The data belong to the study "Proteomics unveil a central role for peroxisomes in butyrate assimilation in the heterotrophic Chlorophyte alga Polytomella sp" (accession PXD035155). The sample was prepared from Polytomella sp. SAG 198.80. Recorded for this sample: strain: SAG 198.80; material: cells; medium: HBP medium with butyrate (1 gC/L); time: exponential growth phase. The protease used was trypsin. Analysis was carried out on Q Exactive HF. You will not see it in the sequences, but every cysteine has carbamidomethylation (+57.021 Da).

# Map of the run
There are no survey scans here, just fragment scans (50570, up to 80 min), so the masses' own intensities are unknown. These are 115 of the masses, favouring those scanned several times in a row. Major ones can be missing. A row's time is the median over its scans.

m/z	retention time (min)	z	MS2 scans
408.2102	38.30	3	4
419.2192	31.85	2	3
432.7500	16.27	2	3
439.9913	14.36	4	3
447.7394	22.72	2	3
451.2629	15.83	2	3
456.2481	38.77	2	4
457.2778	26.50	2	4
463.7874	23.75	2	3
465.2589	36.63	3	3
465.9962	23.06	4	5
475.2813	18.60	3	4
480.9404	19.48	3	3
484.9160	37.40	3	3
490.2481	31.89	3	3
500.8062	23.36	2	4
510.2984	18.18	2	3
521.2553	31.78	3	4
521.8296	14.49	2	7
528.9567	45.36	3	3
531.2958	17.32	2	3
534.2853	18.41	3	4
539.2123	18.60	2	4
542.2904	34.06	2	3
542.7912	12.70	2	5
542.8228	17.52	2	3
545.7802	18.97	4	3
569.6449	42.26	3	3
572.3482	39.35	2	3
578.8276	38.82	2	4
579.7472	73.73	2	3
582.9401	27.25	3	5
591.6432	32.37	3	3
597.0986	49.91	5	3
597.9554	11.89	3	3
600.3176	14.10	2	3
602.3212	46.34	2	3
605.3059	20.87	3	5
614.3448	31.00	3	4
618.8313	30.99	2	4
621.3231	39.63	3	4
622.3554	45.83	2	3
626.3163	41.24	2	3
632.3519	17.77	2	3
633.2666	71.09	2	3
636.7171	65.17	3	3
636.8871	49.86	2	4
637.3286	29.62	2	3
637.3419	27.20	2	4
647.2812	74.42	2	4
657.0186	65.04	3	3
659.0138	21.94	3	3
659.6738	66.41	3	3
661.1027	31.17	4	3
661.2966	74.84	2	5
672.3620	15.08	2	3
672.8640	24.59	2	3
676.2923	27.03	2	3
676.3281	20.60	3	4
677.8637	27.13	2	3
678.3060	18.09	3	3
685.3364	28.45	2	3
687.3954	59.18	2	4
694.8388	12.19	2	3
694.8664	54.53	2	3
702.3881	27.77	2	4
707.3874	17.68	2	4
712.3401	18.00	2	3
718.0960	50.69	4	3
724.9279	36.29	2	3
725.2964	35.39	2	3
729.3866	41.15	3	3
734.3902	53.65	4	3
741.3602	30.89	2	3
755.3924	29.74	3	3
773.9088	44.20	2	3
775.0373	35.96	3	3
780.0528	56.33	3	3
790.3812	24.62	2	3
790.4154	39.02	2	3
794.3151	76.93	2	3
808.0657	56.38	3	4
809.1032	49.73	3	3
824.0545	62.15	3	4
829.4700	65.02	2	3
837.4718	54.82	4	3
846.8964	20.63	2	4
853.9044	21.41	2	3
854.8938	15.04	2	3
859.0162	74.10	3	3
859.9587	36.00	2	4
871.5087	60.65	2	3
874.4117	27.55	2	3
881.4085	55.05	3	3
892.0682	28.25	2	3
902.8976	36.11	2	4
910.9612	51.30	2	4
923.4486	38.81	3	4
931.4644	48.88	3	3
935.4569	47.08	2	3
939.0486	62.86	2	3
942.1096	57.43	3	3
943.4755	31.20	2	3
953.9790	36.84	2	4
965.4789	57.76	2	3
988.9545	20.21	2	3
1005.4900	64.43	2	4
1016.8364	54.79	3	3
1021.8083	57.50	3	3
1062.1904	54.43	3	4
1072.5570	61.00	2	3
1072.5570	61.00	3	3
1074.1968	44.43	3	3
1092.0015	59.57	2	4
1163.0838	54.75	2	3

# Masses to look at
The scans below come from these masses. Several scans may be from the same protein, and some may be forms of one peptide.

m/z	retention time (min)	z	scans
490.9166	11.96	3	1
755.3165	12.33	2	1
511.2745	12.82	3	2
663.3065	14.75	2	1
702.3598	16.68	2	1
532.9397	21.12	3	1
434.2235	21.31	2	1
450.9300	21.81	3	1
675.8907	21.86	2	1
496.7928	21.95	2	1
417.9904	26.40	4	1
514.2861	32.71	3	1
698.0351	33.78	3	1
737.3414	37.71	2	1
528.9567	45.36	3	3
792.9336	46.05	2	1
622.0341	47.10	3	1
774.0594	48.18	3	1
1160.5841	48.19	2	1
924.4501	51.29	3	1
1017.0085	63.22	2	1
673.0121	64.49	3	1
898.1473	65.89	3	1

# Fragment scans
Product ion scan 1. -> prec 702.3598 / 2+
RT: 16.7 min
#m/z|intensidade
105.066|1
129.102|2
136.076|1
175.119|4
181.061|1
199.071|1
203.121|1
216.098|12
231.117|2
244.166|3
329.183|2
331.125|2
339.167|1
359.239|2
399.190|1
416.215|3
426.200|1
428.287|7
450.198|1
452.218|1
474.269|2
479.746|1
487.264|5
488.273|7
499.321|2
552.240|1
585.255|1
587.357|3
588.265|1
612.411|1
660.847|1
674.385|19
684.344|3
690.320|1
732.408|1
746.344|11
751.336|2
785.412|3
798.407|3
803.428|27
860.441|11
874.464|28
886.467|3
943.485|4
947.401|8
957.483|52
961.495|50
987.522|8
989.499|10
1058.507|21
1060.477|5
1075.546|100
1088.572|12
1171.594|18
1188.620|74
Peak assignments: 175.119 y1 | 359.239 y3 | 587.357 y5 | 674.385 y6 | 803.428 y7 | 874.464 y8 | 961.495 y9 | 1075.546 y10 | 1188.620 y11 | 216.098 b2 | 329.183 b3 | 785.412 y7-18 | 943.485 y9-18 | 1058.507 y10-17 | 1171.594 y11-17 | 199.071 b2-17 | 426.200 b4-17
Likeliest peptide: SQLNSAESVELAR, confident

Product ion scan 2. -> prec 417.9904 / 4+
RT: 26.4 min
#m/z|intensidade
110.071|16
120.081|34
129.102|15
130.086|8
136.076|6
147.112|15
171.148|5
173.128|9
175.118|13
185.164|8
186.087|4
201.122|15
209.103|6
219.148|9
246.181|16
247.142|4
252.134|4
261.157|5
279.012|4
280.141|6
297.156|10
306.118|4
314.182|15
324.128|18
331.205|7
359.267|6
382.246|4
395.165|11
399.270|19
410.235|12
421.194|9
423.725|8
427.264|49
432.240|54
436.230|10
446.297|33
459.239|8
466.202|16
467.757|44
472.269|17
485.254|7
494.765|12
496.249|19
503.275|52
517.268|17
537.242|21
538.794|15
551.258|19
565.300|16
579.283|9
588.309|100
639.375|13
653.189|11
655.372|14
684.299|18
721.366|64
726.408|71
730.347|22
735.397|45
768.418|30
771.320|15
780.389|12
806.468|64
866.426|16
Peak assignments: 147.112 y1 | 246.181 y2 | 359.267 y3 | 446.297 y4 | 806.468 y8 | 472.269 y9^2 | 565.300 y11^2 | 314.182 b3 | 427.264 b4 | 655.372 b6 | 726.408 b7 | 432.240 b8^2 | 467.757 b9^2 | 503.275 b10^2 | 538.794 b11^2 | 129.102 y1-18 | 130.086 y1-17 | 297.156 b3-17 | 410.235 b4-17 | 423.725 b8-17^2 | 459.239 b9-17^2 | 494.765 b10-17^2 | 399.270 a4 | 173.128 internal SL-28 | 186.087 internal GQ | 201.122 internal SL | 209.103 internal AH | 280.141 internal AHA | 324.128 internal DAH | 395.165 internal DAHA | 110.071 immonium H | 120.081 immonium F
Likeliest peptide: KGQILDAHAAAFSLVK, confident

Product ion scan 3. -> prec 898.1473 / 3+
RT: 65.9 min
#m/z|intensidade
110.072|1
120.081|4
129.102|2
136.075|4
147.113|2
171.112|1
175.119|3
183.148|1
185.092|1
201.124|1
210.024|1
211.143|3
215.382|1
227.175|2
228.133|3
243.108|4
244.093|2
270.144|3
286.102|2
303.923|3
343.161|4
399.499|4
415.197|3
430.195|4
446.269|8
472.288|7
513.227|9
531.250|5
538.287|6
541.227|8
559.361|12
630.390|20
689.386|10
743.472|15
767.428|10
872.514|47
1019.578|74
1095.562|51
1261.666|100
Peak assignments: 175.119 y1 | 446.269 y4 | 559.361 y5 | 630.390 y6 | 743.472 y7 | 872.514 y8 | 1019.578 y9 | 1261.666 y11 | 228.133 b2 | 343.161 b3 | 430.195 b4 | 531.250 b5 | 513.227 b5-18 | 171.112 internal IG | 201.124 internal LS | 227.175 internal II | 243.108 internal NQ | 120.081 immonium F | 136.075 immonium Y
Likeliest peptide: INDSTIIGYVNQLNQFELALSLAR, confident

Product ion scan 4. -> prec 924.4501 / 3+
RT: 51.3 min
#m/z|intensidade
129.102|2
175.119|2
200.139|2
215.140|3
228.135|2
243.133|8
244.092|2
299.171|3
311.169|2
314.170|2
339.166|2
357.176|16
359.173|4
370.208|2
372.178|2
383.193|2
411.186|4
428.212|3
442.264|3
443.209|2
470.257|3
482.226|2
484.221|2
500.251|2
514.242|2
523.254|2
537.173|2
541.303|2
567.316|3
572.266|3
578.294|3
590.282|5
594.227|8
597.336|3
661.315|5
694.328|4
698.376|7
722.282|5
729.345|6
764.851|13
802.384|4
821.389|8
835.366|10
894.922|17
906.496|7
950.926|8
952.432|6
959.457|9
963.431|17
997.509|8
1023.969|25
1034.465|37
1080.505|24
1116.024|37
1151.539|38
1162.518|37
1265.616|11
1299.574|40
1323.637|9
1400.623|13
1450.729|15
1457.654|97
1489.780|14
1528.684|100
Peak assignments: 175.119 y1 | 594.227 y5 | 722.282 y6 | 835.366 y7 | 963.431 y8 | 482.226 y8^2 | 1034.465 y9 | 1162.518 y10 | 1299.574 y11 | 1400.623 y12 | 1457.654 y13 | 729.345 y13^2 | 1528.684 y14 | 764.851 y14^2 | 821.389 y15^2 | 894.922 y16^2 | 959.457 y17^2 | 1023.969 y18^2 | 1080.505 y19^2 | 1116.024 y20^2 | 1151.539 y21^2 | 243.133 b2 | 357.176 b3 | 470.257 b4 | 541.303 b5 | 950.926 y17-17^2 | 339.166 b3-18 | 215.140 a2 | 442.264 a4 | 200.139 internal NL-28 | 228.135 internal NL | 244.092 internal EN | 299.171 internal NLA | 314.170 internal ALE | 370.208 internal QLQ | 372.178 internal LEE | 428.212 internal ENLA | 443.209 internal ALEE
Likeliest peptide: IENLAALEEFIAGTHQAQLQSCGDR, confident

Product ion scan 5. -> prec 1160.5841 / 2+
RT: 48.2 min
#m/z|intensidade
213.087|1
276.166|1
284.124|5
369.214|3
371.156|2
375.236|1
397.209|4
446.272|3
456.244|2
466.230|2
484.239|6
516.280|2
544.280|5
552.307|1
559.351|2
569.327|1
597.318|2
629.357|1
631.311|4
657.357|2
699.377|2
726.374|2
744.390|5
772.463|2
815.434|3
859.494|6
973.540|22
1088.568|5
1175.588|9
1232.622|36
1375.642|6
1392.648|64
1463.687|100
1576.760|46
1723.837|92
Peak assignments: 276.166 y2 | 375.236 y3 | 446.272 y4 | 559.351 y5 | 772.463 y8 | 859.494 y9 | 973.540 y10 | 1088.568 y11 | 1175.588 y12 | 1392.648 y14 | 1463.687 y15 | 1576.760 y16 | 1723.837 y17 | 484.239 b5 | 597.318 b6 | 744.390 b7 | 1375.642 y14-17 | 466.230 b5-18 | 726.374 b7-18 | 456.244 a5 | 569.327 a6 | 213.087 internal PD | 284.124 internal PDA | 371.156 internal SPDA | 397.209 internal PDAI | 657.357 internal PDAIFL
Likeliest peptide: ISPDAIFLACGSDNSGGVLAVTR, confident

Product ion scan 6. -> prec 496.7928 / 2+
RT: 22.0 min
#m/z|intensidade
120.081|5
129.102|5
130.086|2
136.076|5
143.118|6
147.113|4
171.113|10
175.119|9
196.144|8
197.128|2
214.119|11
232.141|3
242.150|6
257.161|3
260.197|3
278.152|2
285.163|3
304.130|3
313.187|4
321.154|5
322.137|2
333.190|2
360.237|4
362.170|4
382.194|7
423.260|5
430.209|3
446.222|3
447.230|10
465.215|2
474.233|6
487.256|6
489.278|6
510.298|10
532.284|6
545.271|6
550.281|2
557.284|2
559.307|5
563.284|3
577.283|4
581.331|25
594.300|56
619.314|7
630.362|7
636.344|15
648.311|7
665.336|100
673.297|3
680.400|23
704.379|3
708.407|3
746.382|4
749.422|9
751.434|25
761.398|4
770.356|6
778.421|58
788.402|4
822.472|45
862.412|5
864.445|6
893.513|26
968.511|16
Peak assignments: 147.113 y1 | 260.197 y2 | 423.260 y3 | 581.331 y5 | 680.400 y6 | 751.434 y7 | 822.472 y8 | 893.513 y9 | 171.113 b2 | 242.150 b3 | 313.187 b4 | 129.102 y1-18 | 130.086 y1-17 | 143.118 a2 | 304.130 internal ASY-18 | 322.137 internal ASY | 136.076 immonium Y
Likeliest peptide: VAAAVASYLK, confident
Further peaks fit a co-eluting peptide: GGVLAFNTGR (2+), giving 175.119 y1 | 214.119 b3 | 232.141 y2 | 333.190 y3 | 447.230 y4 | 594.300 y5 | 665.336 y6 | 778.421 y7

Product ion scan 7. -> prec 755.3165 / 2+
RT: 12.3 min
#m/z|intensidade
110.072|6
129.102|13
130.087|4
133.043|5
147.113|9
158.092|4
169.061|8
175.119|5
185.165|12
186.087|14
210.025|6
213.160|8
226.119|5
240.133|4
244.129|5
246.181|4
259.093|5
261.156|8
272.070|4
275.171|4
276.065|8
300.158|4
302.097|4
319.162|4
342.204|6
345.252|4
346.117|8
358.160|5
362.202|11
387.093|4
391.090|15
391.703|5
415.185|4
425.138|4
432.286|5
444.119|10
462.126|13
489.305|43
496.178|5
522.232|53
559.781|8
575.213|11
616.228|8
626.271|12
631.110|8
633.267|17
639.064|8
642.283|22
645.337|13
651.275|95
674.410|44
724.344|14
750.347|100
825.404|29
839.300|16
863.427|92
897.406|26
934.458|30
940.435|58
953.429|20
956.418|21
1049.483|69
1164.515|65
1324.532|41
Peak assignments: 147.113 y1 | 261.156 y2 | 362.202 y3 | 522.232 y4 | 651.275 y5 | 750.347 y6 | 863.427 y7 | 934.458 y8 | 1049.483 y9 | 1164.515 y10 | 1324.532 y11 | 186.087 b2 | 346.117 b3 | 129.102 y1-18 | 130.087 y1-17 | 244.129 y2-17 | 633.267 y5-18 | 169.061 b2-17 | 444.119 b4-17 | 158.092 a2 | 185.165 internal LV-28 | 213.160 internal LV | 276.065 internal CD | 302.097 internal DDA | 342.204 internal LVE | 391.090 internal CDD | 462.126 internal CDDA | 133.043 immonium C(cam)
Likeliest peptide: GQCDDALVECTNK, confident

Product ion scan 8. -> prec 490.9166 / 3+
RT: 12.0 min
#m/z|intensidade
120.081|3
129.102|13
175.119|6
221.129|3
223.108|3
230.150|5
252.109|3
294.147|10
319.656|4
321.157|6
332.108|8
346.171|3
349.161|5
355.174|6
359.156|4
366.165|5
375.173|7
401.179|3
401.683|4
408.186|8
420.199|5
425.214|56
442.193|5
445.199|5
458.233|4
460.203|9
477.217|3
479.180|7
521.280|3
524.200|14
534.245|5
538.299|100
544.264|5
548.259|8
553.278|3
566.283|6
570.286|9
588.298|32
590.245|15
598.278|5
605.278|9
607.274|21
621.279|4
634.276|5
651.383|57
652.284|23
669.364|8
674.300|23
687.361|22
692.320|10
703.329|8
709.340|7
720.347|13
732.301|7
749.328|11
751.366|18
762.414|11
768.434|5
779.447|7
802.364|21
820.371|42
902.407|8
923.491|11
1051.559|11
Peak assignments: 175.119 y1 | 425.214 y3 | 538.299 y4 | 651.383 y5 | 779.447 y6 | 923.491 y8 | 1051.559 y9 | 420.199 b4 | 548.259 b5 | 605.278 b6 | 692.320 b7 | 820.371 b8 | 321.157 y2-17 | 408.186 y3-17 | 762.414 y6-17 | 674.300 b7-18 | 802.364 b8-18 | 401.683 b8-18^2 | 252.109 internal NH | 349.161 internal PNH | 401.179 internal QGSQ | 477.217 internal PNHQ | 534.245 internal PNHQG | 621.279 internal PNHQGS
Likeliest peptide: APNHQGSQIISYR, fairly confident

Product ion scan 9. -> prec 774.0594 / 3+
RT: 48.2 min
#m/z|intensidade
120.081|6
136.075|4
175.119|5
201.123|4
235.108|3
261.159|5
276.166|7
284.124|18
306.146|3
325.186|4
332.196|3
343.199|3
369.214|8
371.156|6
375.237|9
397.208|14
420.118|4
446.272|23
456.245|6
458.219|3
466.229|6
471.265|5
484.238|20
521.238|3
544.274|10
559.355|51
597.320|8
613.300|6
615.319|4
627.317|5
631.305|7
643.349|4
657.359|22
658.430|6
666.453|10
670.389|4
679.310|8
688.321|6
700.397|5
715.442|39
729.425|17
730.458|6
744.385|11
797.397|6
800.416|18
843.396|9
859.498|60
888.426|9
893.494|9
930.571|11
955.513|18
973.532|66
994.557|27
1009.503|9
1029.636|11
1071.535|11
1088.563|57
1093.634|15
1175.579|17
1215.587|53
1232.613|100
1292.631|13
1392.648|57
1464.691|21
The same neutral mass as scan 5, in a different charge state and at about the same time. Shared peaks include scan 5's y2, y3, y4, y5, y9, y10, y12 and y14.
Peak assignments: 175.119 y1 | 276.166 y2 | 375.237 y3 | 446.272 y4 | 559.355 y5 | 658.430 y6 | 715.442 y7 | 859.498 y9 | 973.532 y10 | 1175.579 y12 | 1392.648 y14 | 201.123 b2 | 484.238 b5 | 597.320 b6 | 744.385 b7 | 1088.563 b10 | 1232.613 b12 | 955.513 y10-18 | 1071.535 y11-17 | 1215.587 y13-17 | 688.321 y14-17^2 | 466.229 b5-18 | 456.245 a5 | 261.159 internal IF | 284.124 internal PDA | 332.196 internal AIF | 371.156 internal SPDA | 397.208 internal PDAI | 420.118 internal CGSD | 544.274 internal PDAIF | 657.359 internal PDAIFL | 120.081 immonium F
Likeliest peptide: ISPDAIFLACGSDNSGGVLAVTR, confident

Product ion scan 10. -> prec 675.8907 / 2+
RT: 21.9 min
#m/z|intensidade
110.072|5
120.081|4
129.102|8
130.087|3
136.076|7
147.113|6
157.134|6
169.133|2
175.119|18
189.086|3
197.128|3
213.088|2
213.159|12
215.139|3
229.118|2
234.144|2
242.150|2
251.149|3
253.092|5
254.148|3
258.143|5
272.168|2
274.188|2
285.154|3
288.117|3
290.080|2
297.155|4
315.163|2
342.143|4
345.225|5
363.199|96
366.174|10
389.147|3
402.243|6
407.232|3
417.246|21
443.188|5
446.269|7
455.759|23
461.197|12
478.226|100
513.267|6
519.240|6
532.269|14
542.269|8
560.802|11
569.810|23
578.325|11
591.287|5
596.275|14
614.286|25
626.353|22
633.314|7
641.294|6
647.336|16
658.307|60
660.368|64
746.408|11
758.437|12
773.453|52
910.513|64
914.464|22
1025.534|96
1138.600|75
Peak assignments: 175.119 y1 | 417.246 y3 | 532.269 y4 | 660.368 y5 | 773.453 y6 | 910.513 y7 | 455.759 y7^2 | 1025.534 y8 | 513.267 y8^2 | 1138.600 y9 | 569.810 y9^2 | 626.353 y10^2 | 213.159 b2 | 578.325 b5 | 560.802 y9-18^2 | 229.118 internal ID | 251.149 internal HI | 253.092 internal DH | 366.174 internal IDH | 110.072 immonium H
Likeliest peptide: VLIDHIKDLER, confident

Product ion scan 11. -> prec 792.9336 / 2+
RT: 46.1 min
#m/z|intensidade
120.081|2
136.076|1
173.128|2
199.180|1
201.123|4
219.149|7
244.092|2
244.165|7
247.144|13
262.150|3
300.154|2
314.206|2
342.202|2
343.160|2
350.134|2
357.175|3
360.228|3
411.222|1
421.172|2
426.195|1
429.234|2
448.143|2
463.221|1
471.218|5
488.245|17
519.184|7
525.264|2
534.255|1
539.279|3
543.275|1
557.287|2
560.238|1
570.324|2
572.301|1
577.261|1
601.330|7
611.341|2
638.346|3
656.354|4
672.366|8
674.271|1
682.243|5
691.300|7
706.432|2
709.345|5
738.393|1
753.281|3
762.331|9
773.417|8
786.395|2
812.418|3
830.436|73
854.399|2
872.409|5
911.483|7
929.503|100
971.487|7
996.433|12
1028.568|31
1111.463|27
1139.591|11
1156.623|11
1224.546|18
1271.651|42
Peak assignments: 262.150 y2 | 488.245 y4 | 601.330 y5 | 672.366 y6 | 773.417 y7 | 830.436 y8 | 929.503 y9 | 1028.568 y10 | 1156.623 y11 | 1271.651 y12 | 201.123 b2 | 314.206 b3 | 429.234 b4 | 557.287 b5 | 656.354 b6 | 471.218 y4-17 | 812.418 y8-18 | 911.483 y9-18 | 1139.591 y11-17 | 411.222 b4-18 | 539.279 b5-18 | 638.346 b6-18 | 738.393 b7-17 | 173.128 a2 | 244.092 internal DQ | 342.202 internal LID | 343.160 internal DQV | 357.175 internal IDQ
Likeliest peptide: SLIDQVVGTALPESR, confident

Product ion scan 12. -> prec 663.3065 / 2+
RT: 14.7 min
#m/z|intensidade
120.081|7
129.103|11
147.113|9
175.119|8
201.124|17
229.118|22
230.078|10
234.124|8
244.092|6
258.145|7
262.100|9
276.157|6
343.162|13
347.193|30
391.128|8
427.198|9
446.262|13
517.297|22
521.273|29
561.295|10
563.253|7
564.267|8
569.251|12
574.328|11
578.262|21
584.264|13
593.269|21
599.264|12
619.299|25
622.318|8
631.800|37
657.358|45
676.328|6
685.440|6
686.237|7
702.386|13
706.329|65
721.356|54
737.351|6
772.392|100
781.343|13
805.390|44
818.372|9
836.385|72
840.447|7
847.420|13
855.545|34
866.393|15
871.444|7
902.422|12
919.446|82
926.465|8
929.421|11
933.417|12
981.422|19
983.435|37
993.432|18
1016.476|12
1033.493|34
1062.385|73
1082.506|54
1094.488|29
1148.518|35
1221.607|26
Peak assignments: 147.113 y1 | 276.157 y2 | 347.193 y3 | 446.262 y4 | 517.297 y5 | 721.356 y7 | 836.385 y8 | 229.118 b2 | 343.162 b3 | 129.103 y1-18 | 258.145 y2-18 | 657.358 y7-64 | 818.372 y8-18 | 1033.493 y10-64 | 1148.518 y11-64 | 201.124 a2 | 391.128 internal DGM(ox)A | 120.081 immonium F
Likeliest peptide: LDNFDGM(ox)AVAEK, confident

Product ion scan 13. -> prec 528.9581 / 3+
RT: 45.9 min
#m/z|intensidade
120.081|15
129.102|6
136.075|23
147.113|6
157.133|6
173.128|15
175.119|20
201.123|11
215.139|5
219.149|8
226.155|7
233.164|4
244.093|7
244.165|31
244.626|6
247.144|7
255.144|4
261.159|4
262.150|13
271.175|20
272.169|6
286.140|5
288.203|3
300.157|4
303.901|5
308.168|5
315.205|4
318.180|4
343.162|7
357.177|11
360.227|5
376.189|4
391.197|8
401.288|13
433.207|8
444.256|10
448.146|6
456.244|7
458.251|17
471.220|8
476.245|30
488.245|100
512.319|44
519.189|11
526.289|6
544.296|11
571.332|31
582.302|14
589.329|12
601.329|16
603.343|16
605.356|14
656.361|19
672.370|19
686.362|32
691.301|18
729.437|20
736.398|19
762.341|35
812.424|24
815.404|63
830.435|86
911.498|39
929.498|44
Same neutral mass as scan 11, at another charge and at about the same time. Shared peaks include that scan's b2, b6, y2, y4, y5, y6, y8 and y9.
Peak assignments: 175.119 y1 | 262.150 y2 | 488.245 y4 | 244.626 y4^2 | 601.329 y5 | 672.370 y6 | 830.435 y8 | 929.498 y9 | 201.123 b2 | 656.361 b6 | 471.220 y4-17 | 812.424 y8-18 | 911.498 y9-18 | 173.128 a2 | 244.093 internal DQ | 343.162 internal DQV | 357.177 internal IDQ | 456.244 internal IDQV
Likeliest peptide: SLIDQVVGTALPESR, confident

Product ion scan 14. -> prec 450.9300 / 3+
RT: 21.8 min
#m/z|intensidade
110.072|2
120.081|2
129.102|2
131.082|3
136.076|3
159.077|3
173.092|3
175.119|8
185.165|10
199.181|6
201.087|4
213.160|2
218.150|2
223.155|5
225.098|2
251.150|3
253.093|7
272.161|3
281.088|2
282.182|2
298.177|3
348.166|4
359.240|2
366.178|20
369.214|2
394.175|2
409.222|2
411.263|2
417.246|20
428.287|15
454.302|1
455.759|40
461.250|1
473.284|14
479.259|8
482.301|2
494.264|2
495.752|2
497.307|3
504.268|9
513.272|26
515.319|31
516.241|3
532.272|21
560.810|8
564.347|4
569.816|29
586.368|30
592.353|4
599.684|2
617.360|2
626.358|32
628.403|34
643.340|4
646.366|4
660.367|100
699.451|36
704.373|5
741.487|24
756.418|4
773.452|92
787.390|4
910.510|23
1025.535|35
The same neutral mass as scan 10, in a different charge state and at about the same time. The peaks in common include scan 10's y5, y6, y7, y7^2, y8, y8^2, y9^2 and y10^2.
Peak assignments: 175.119 y1 | 417.246 y3 | 532.272 y4 | 660.367 y5 | 773.452 y6 | 910.510 y7 | 455.759 y7^2 | 1025.535 y8 | 513.272 y8^2 | 569.816 y9^2 | 626.358 y10^2 | 213.160 b2 | 643.340 y5-17 | 756.418 y6-17 | 504.268 y8-18^2 | 560.810 y9-18^2 | 185.165 a2 | 223.155 internal HI-28 | 225.098 internal DH-28 | 251.150 internal HI | 253.093 internal DH | 366.178 internal IDH | 479.259 internal LIDH | 110.072 immonium H
Likeliest peptide: VLIDHIKDLER, confident

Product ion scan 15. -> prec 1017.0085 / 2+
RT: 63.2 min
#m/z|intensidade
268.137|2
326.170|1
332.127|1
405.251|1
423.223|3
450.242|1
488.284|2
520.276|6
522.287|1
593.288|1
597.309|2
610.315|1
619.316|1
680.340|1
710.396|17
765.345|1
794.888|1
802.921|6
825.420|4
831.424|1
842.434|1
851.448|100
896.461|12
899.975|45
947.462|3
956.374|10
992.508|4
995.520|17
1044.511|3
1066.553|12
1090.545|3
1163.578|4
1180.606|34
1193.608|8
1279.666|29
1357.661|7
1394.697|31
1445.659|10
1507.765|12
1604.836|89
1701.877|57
Peak assignments: 450.242 y3 | 597.309 y4 | 710.396 y5 | 825.420 y6 | 896.461 y7 | 995.520 y8 | 1066.553 y9 | 1180.606 y10 | 1279.666 y11 | 1394.697 y12 | 1507.765 y13 | 1604.836 y14 | 802.921 y14^2 | 1701.877 y15 | 851.448 y15^2 | 899.975 y16^2 | 332.127 b3 | 1163.578 y10-17 | 842.434 y15-18^2 | 326.170 internal PLD | 423.223 internal PPLD | 520.276 internal PPPLD | 522.287 internal PPLDV | 610.315 internal PLDVNA
Likeliest peptide: M(ox)SPPPLDVNAVADLFFQR, confident

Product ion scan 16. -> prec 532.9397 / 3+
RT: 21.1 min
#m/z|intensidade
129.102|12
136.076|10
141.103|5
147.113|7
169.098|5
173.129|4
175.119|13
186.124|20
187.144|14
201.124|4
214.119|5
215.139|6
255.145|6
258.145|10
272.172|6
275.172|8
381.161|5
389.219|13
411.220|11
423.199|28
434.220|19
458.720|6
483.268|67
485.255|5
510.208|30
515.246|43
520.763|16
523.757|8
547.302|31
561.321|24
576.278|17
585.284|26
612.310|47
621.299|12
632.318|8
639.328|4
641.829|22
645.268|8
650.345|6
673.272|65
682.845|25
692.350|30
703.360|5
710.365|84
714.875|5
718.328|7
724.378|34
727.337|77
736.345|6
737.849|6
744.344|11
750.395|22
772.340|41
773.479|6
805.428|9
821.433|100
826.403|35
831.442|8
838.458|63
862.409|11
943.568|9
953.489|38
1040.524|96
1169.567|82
Peak assignments: 175.119 y1 | 434.220 y3 | 547.302 y4 | 710.365 y5 | 838.458 y6 | 953.489 y7 | 1040.524 y8 | 520.763 y8^2 | 1169.567 y9 | 585.284 y9^2 | 641.829 y10^2 | 692.350 y11^2 | 214.119 b2 | 821.433 y6-17 | 576.278 y9-18^2 | 411.220 b4-17 | 186.124 a2 | 173.129 internal VT-28 | 187.144 internal TL-28 | 201.124 internal VT | 215.139 internal TL | 136.076 immonium Y
Likeliest peptide: NVTLESDKYICVR, confident
Further peaks fit a co-eluting peptide: HGWEYVVDEPNPR (3+), giving 272.172 y2 | 483.268 y4 | 510.208 b4 | 612.310 y5 | 673.272 b5 | 727.337 y6 | 772.340 b6 | 826.403 y7

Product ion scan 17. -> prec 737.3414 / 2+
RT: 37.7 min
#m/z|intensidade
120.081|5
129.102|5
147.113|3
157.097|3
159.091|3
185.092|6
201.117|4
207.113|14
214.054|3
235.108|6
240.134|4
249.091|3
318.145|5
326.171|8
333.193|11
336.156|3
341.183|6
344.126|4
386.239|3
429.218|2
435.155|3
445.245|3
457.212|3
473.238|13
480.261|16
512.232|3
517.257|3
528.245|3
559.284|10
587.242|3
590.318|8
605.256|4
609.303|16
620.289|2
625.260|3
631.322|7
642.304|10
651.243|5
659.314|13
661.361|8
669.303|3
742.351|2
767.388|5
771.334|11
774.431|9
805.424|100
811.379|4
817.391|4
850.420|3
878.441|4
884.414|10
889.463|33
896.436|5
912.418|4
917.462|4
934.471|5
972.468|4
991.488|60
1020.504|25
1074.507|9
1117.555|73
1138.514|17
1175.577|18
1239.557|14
Peak assignments: 147.113 y1 | 333.193 y2 | 480.261 y3 | 609.303 y4 | 805.424 y6 | 934.471 y7 | 991.488 y8 | 1138.514 y9 | 620.289 y10^2 | 235.108 b2 | 336.156 b3 | 129.102 y1-18 | 1175.577 y10-64 | 318.145 b3-18 | 605.256 b6-64 | 651.243 b6-18 | 207.113 a2 | 249.091 internal TM(ox) | 326.171 internal EPV | 435.155 internal TM(ox)GE | 473.238 internal PVEF | 659.314 internal PVEFW | 120.081 immonium F | 159.091 immonium W
Likeliest peptide: SFTM(ox)GEPVEFWK, confident

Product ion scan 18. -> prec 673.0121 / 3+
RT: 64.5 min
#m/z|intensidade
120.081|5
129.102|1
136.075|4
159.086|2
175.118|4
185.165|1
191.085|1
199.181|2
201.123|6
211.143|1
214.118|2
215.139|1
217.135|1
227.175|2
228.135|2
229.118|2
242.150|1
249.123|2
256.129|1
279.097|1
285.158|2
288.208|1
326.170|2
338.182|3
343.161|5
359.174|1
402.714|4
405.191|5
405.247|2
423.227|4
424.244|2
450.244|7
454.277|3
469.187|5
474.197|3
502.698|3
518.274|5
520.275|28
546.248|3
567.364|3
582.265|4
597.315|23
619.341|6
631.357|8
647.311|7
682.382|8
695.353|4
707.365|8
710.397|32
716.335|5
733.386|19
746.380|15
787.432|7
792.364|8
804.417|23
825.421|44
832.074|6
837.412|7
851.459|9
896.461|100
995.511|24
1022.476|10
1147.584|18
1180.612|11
Against scan 15, the neutral mass is about 15.99 Da lighter. The peaks in common include scan 15's y3, y4, y5, y6, y7, y8, y10 and y15^2.
Peak assignments: 175.118 y1 | 450.244 y3 | 597.315 y4 | 710.397 y5 | 825.421 y6 | 896.461 y7 | 995.511 y8 | 1180.612 y10 | 851.459 y15^2 | 837.412 b8 | 191.085 a2 | 201.123 internal LD-28 | 211.143 internal PL | 214.118 internal VN | 229.118 internal LD | 242.150 internal AVA | 326.170 internal PLD | 405.247 internal PPPL | 520.275 internal PPPLD | 619.341 internal PPPLDV | 120.081 immonium F
Likeliest peptide: MSPPPLDVNAVADLFFQR, confident

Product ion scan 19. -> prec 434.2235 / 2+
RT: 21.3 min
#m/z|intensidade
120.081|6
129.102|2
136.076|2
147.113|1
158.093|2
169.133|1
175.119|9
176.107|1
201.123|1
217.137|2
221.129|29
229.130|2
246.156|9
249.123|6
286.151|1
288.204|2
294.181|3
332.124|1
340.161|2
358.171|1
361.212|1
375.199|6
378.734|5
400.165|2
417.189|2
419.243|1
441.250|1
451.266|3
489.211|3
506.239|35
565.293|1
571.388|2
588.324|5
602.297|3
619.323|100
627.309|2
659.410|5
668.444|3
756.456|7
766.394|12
Peak assignments: 175.119 y1 | 246.156 y2 | 375.199 y3 | 506.239 y4 | 619.323 y5 | 766.394 y6 | 249.123 b2 | 158.093 y1-17 | 229.130 y2-17 | 358.171 y3-17 | 489.211 y4-17 | 602.297 y5-17 | 221.129 a2 | 120.081 immonium F
Likeliest peptide: TFLMEAR, confident

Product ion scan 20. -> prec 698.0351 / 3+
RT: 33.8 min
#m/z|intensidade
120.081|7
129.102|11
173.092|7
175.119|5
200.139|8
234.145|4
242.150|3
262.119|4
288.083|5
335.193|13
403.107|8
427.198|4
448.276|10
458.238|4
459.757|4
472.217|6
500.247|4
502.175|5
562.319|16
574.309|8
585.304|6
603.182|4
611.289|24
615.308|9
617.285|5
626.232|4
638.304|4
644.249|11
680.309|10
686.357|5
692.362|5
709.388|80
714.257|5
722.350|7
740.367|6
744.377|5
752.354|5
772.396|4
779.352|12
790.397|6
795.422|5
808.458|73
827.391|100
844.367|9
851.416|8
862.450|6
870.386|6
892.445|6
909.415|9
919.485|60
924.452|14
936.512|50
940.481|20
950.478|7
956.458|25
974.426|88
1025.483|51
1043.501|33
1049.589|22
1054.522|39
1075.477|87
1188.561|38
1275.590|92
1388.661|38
Peak assignments: 234.145 y2 | 335.193 y3 | 448.276 y4 | 562.319 y5 | 709.388 y6 | 808.458 y7 | 936.512 y8 | 1049.589 y9 | 200.139 b2 | 1043.501 b10 | 692.362 b13^2 | 129.102 y1-18 | 919.485 y8-17 | 459.757 y8-18^2 | 1025.483 b10-18 | 644.249 internal PDSTNE | 120.081 immonium F
Likeliest peptide: AKLPDSTNESLQVFNLTSK, confident

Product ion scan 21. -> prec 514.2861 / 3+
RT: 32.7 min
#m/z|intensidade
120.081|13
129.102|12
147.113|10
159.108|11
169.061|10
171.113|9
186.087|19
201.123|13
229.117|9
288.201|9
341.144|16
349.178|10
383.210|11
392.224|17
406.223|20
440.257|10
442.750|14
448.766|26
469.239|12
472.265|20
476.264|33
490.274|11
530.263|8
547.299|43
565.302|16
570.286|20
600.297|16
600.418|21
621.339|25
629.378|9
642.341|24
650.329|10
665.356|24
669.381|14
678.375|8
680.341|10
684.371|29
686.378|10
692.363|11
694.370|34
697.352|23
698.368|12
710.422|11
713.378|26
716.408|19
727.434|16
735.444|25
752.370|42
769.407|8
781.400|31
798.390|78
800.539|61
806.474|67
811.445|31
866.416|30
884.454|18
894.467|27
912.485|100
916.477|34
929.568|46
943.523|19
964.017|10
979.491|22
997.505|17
Against scan 2, the neutral mass is about 128.10 Da lighter. The peaks in common include that scan's y1, y8, y9^2 and y11^2. Moved by the same mass: scan 2's b3 to 186.087 (b2 here).
Peak assignments: 147.113 y1 | 735.444 y7 | 806.474 y8 | 943.523 y9 | 472.265 y9^2 | 565.302 y11^2 | 678.375 y13^2 | 186.087 b2 | 129.102 y1-18 | 669.381 y13-18^2 | 169.061 b2-17 | 120.081 immonium F
Likeliest peptide: GQILDAHAAAFSLVK, fairly confident

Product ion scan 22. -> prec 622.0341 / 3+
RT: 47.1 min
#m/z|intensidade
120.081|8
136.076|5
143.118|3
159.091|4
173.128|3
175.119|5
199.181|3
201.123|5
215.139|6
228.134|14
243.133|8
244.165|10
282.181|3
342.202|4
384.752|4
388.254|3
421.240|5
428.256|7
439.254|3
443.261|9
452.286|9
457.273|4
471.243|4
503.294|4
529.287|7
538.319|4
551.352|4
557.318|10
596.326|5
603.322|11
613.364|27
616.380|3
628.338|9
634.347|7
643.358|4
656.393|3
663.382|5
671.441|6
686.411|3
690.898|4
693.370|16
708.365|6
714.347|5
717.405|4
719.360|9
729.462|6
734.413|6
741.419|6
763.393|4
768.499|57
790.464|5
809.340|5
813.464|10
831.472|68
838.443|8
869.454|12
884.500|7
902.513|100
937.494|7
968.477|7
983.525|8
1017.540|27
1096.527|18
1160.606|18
Peak assignments: 388.254 y4 | 244.165 y5^2 | 671.441 y7 | 768.499 y8 | 384.752 y8^2 | 243.133 b2 | 457.273 b4 | 613.364 b6 | 741.419 b8 | 983.525 b10 | 201.123 y2-17 | 439.254 b4-18 | 538.319 b5-18 | 215.139 a2 | 282.181 internal PLA | 452.286 internal PLAVA | 551.352 internal PLAVAV
Likeliest peptide: ELLTVGGAQNLPLAVAVAK, confident

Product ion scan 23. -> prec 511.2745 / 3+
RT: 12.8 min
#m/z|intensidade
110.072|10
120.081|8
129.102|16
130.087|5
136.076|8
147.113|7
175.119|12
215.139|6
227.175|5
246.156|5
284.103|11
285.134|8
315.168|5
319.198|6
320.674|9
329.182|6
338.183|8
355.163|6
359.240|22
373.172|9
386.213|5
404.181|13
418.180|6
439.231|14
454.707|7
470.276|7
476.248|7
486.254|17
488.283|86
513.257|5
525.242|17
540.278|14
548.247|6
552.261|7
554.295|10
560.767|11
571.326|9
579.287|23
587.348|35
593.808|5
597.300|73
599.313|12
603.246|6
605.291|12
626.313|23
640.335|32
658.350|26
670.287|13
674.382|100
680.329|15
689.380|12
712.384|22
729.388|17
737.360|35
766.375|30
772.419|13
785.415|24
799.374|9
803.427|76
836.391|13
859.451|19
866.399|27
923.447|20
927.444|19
Against scan 1, the neutral mass is about 128.10 Da heavier. The peaks in common include that scan's y1, y3, y5, y6 and y7.
Peak assignments: 175.119 y1 | 246.156 y2 | 359.240 y3 | 488.283 y4 | 587.348 y5 | 674.382 y6 | 803.427 y7 | 571.326 b5 | 658.350 b6 | 729.388 b7 | 470.276 y4-18 | 329.182 y6-17^2 | 785.415 y7-18 | 554.295 b5-17 | 640.335 b6-18 | 320.674 b6-18^2 | 927.444 b9-18 | 315.168 internal LNS
Likeliest peptide: KSQLNSAESVELAR, confident

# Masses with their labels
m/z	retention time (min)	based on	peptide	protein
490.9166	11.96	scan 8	APNHQGSQIISYR	Clathrin heavy chain (A0A7S0V4E8)
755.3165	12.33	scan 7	GQCDDALVECTNK	Clathrin heavy chain (A0A7S0V4E8)
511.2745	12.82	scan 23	KSQLNSAESVELAR	Clathrin heavy chain (A0A7S0V4E8)
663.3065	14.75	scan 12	LDNFDGM(ox)AVAEK	Clathrin heavy chain (A0A7S0V4E8)
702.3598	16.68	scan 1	SQLNSAESVELAR	Clathrin heavy chain (A0A7S0V4E8)
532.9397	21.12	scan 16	NVTLESDKYICVR	Clathrin heavy chain (A0A7S0V4E8)
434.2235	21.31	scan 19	TFLMEAR	Clathrin heavy chain (A0A7S0V4E8)
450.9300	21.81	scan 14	VLIDHIKDLER	Clathrin heavy chain (A0A7S0V4E8)
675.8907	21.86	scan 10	VLIDHIKDLER	Clathrin heavy chain (A0A7S0V4E8)
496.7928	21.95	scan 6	VAAAVASYLK	Clathrin heavy chain (A0A7S0V4E8)
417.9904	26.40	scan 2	KGQILDAHAAAFSLVK	Clathrin heavy chain (A0A7S0V4E8)
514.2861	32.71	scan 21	GQILDAHAAAFSLVK	Clathrin heavy chain (A0A7S0V4E8)
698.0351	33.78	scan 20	AKLPDSTNESLQVFNLTSK	Clathrin heavy chain (A0A7S0V4E8)
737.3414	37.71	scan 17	SFTM(ox)GEPVEFWK	Clathrin heavy chain (A0A7S0V4E8)
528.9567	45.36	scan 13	SLIDQVVGTALPESR	Clathrin heavy chain (A0A7S0V4E8)
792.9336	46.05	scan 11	SLIDQVVGTALPESR	Clathrin heavy chain (A0A7S0V4E8)
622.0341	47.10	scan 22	ELLTVGGAQNLPLAVAVAK	Clathrin heavy chain (A0A7S0V4E8)
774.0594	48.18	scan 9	ISPDAIFLACGSDNSGGVLAVTR	Clathrin heavy chain (A0A7S0V4E8)
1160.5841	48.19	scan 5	ISPDAIFLACGSDNSGGVLAVTR	Clathrin heavy chain (A0A7S0V4E8)
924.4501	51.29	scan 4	IENLAALEEFIAGTHQAQLQSCGDR	Clathrin heavy chain (A0A7S0V4E8)
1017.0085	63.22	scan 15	M(ox)SPPPLDVNAVADLFFQR	Clathrin heavy chain (A0A7S0V4E8)
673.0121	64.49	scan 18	MSPPPLDVNAVADLFFQR	Clathrin heavy chain (A0A7S0V4E8)
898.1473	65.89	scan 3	INDSTIIGYVNQLNQFELALSLAR	Clathrin heavy chain (A0A7S0V4E8)

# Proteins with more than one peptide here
- Scans 1, 2, 3, 4, 5, 6, 7, 8, 9, 10, 11, 12, 13, 14, 15, 16, 17, 18, 19, 20, 21, 22 and 23: 19 peptides of Clathrin heavy chain (PPAR00522_LOCUS12783, A0A7S0V4E8, Polytomella parva). These scans cover residues 28-40, 82-100, 105-116, 149-161, 198-213, 304-326, 335-358, 429-442, 545-562, 675-693, 767-773, 930-942, 975-989, 1053-1064, 1090-1100, 1127-1136 and 1186-1210 of its 1679 residues.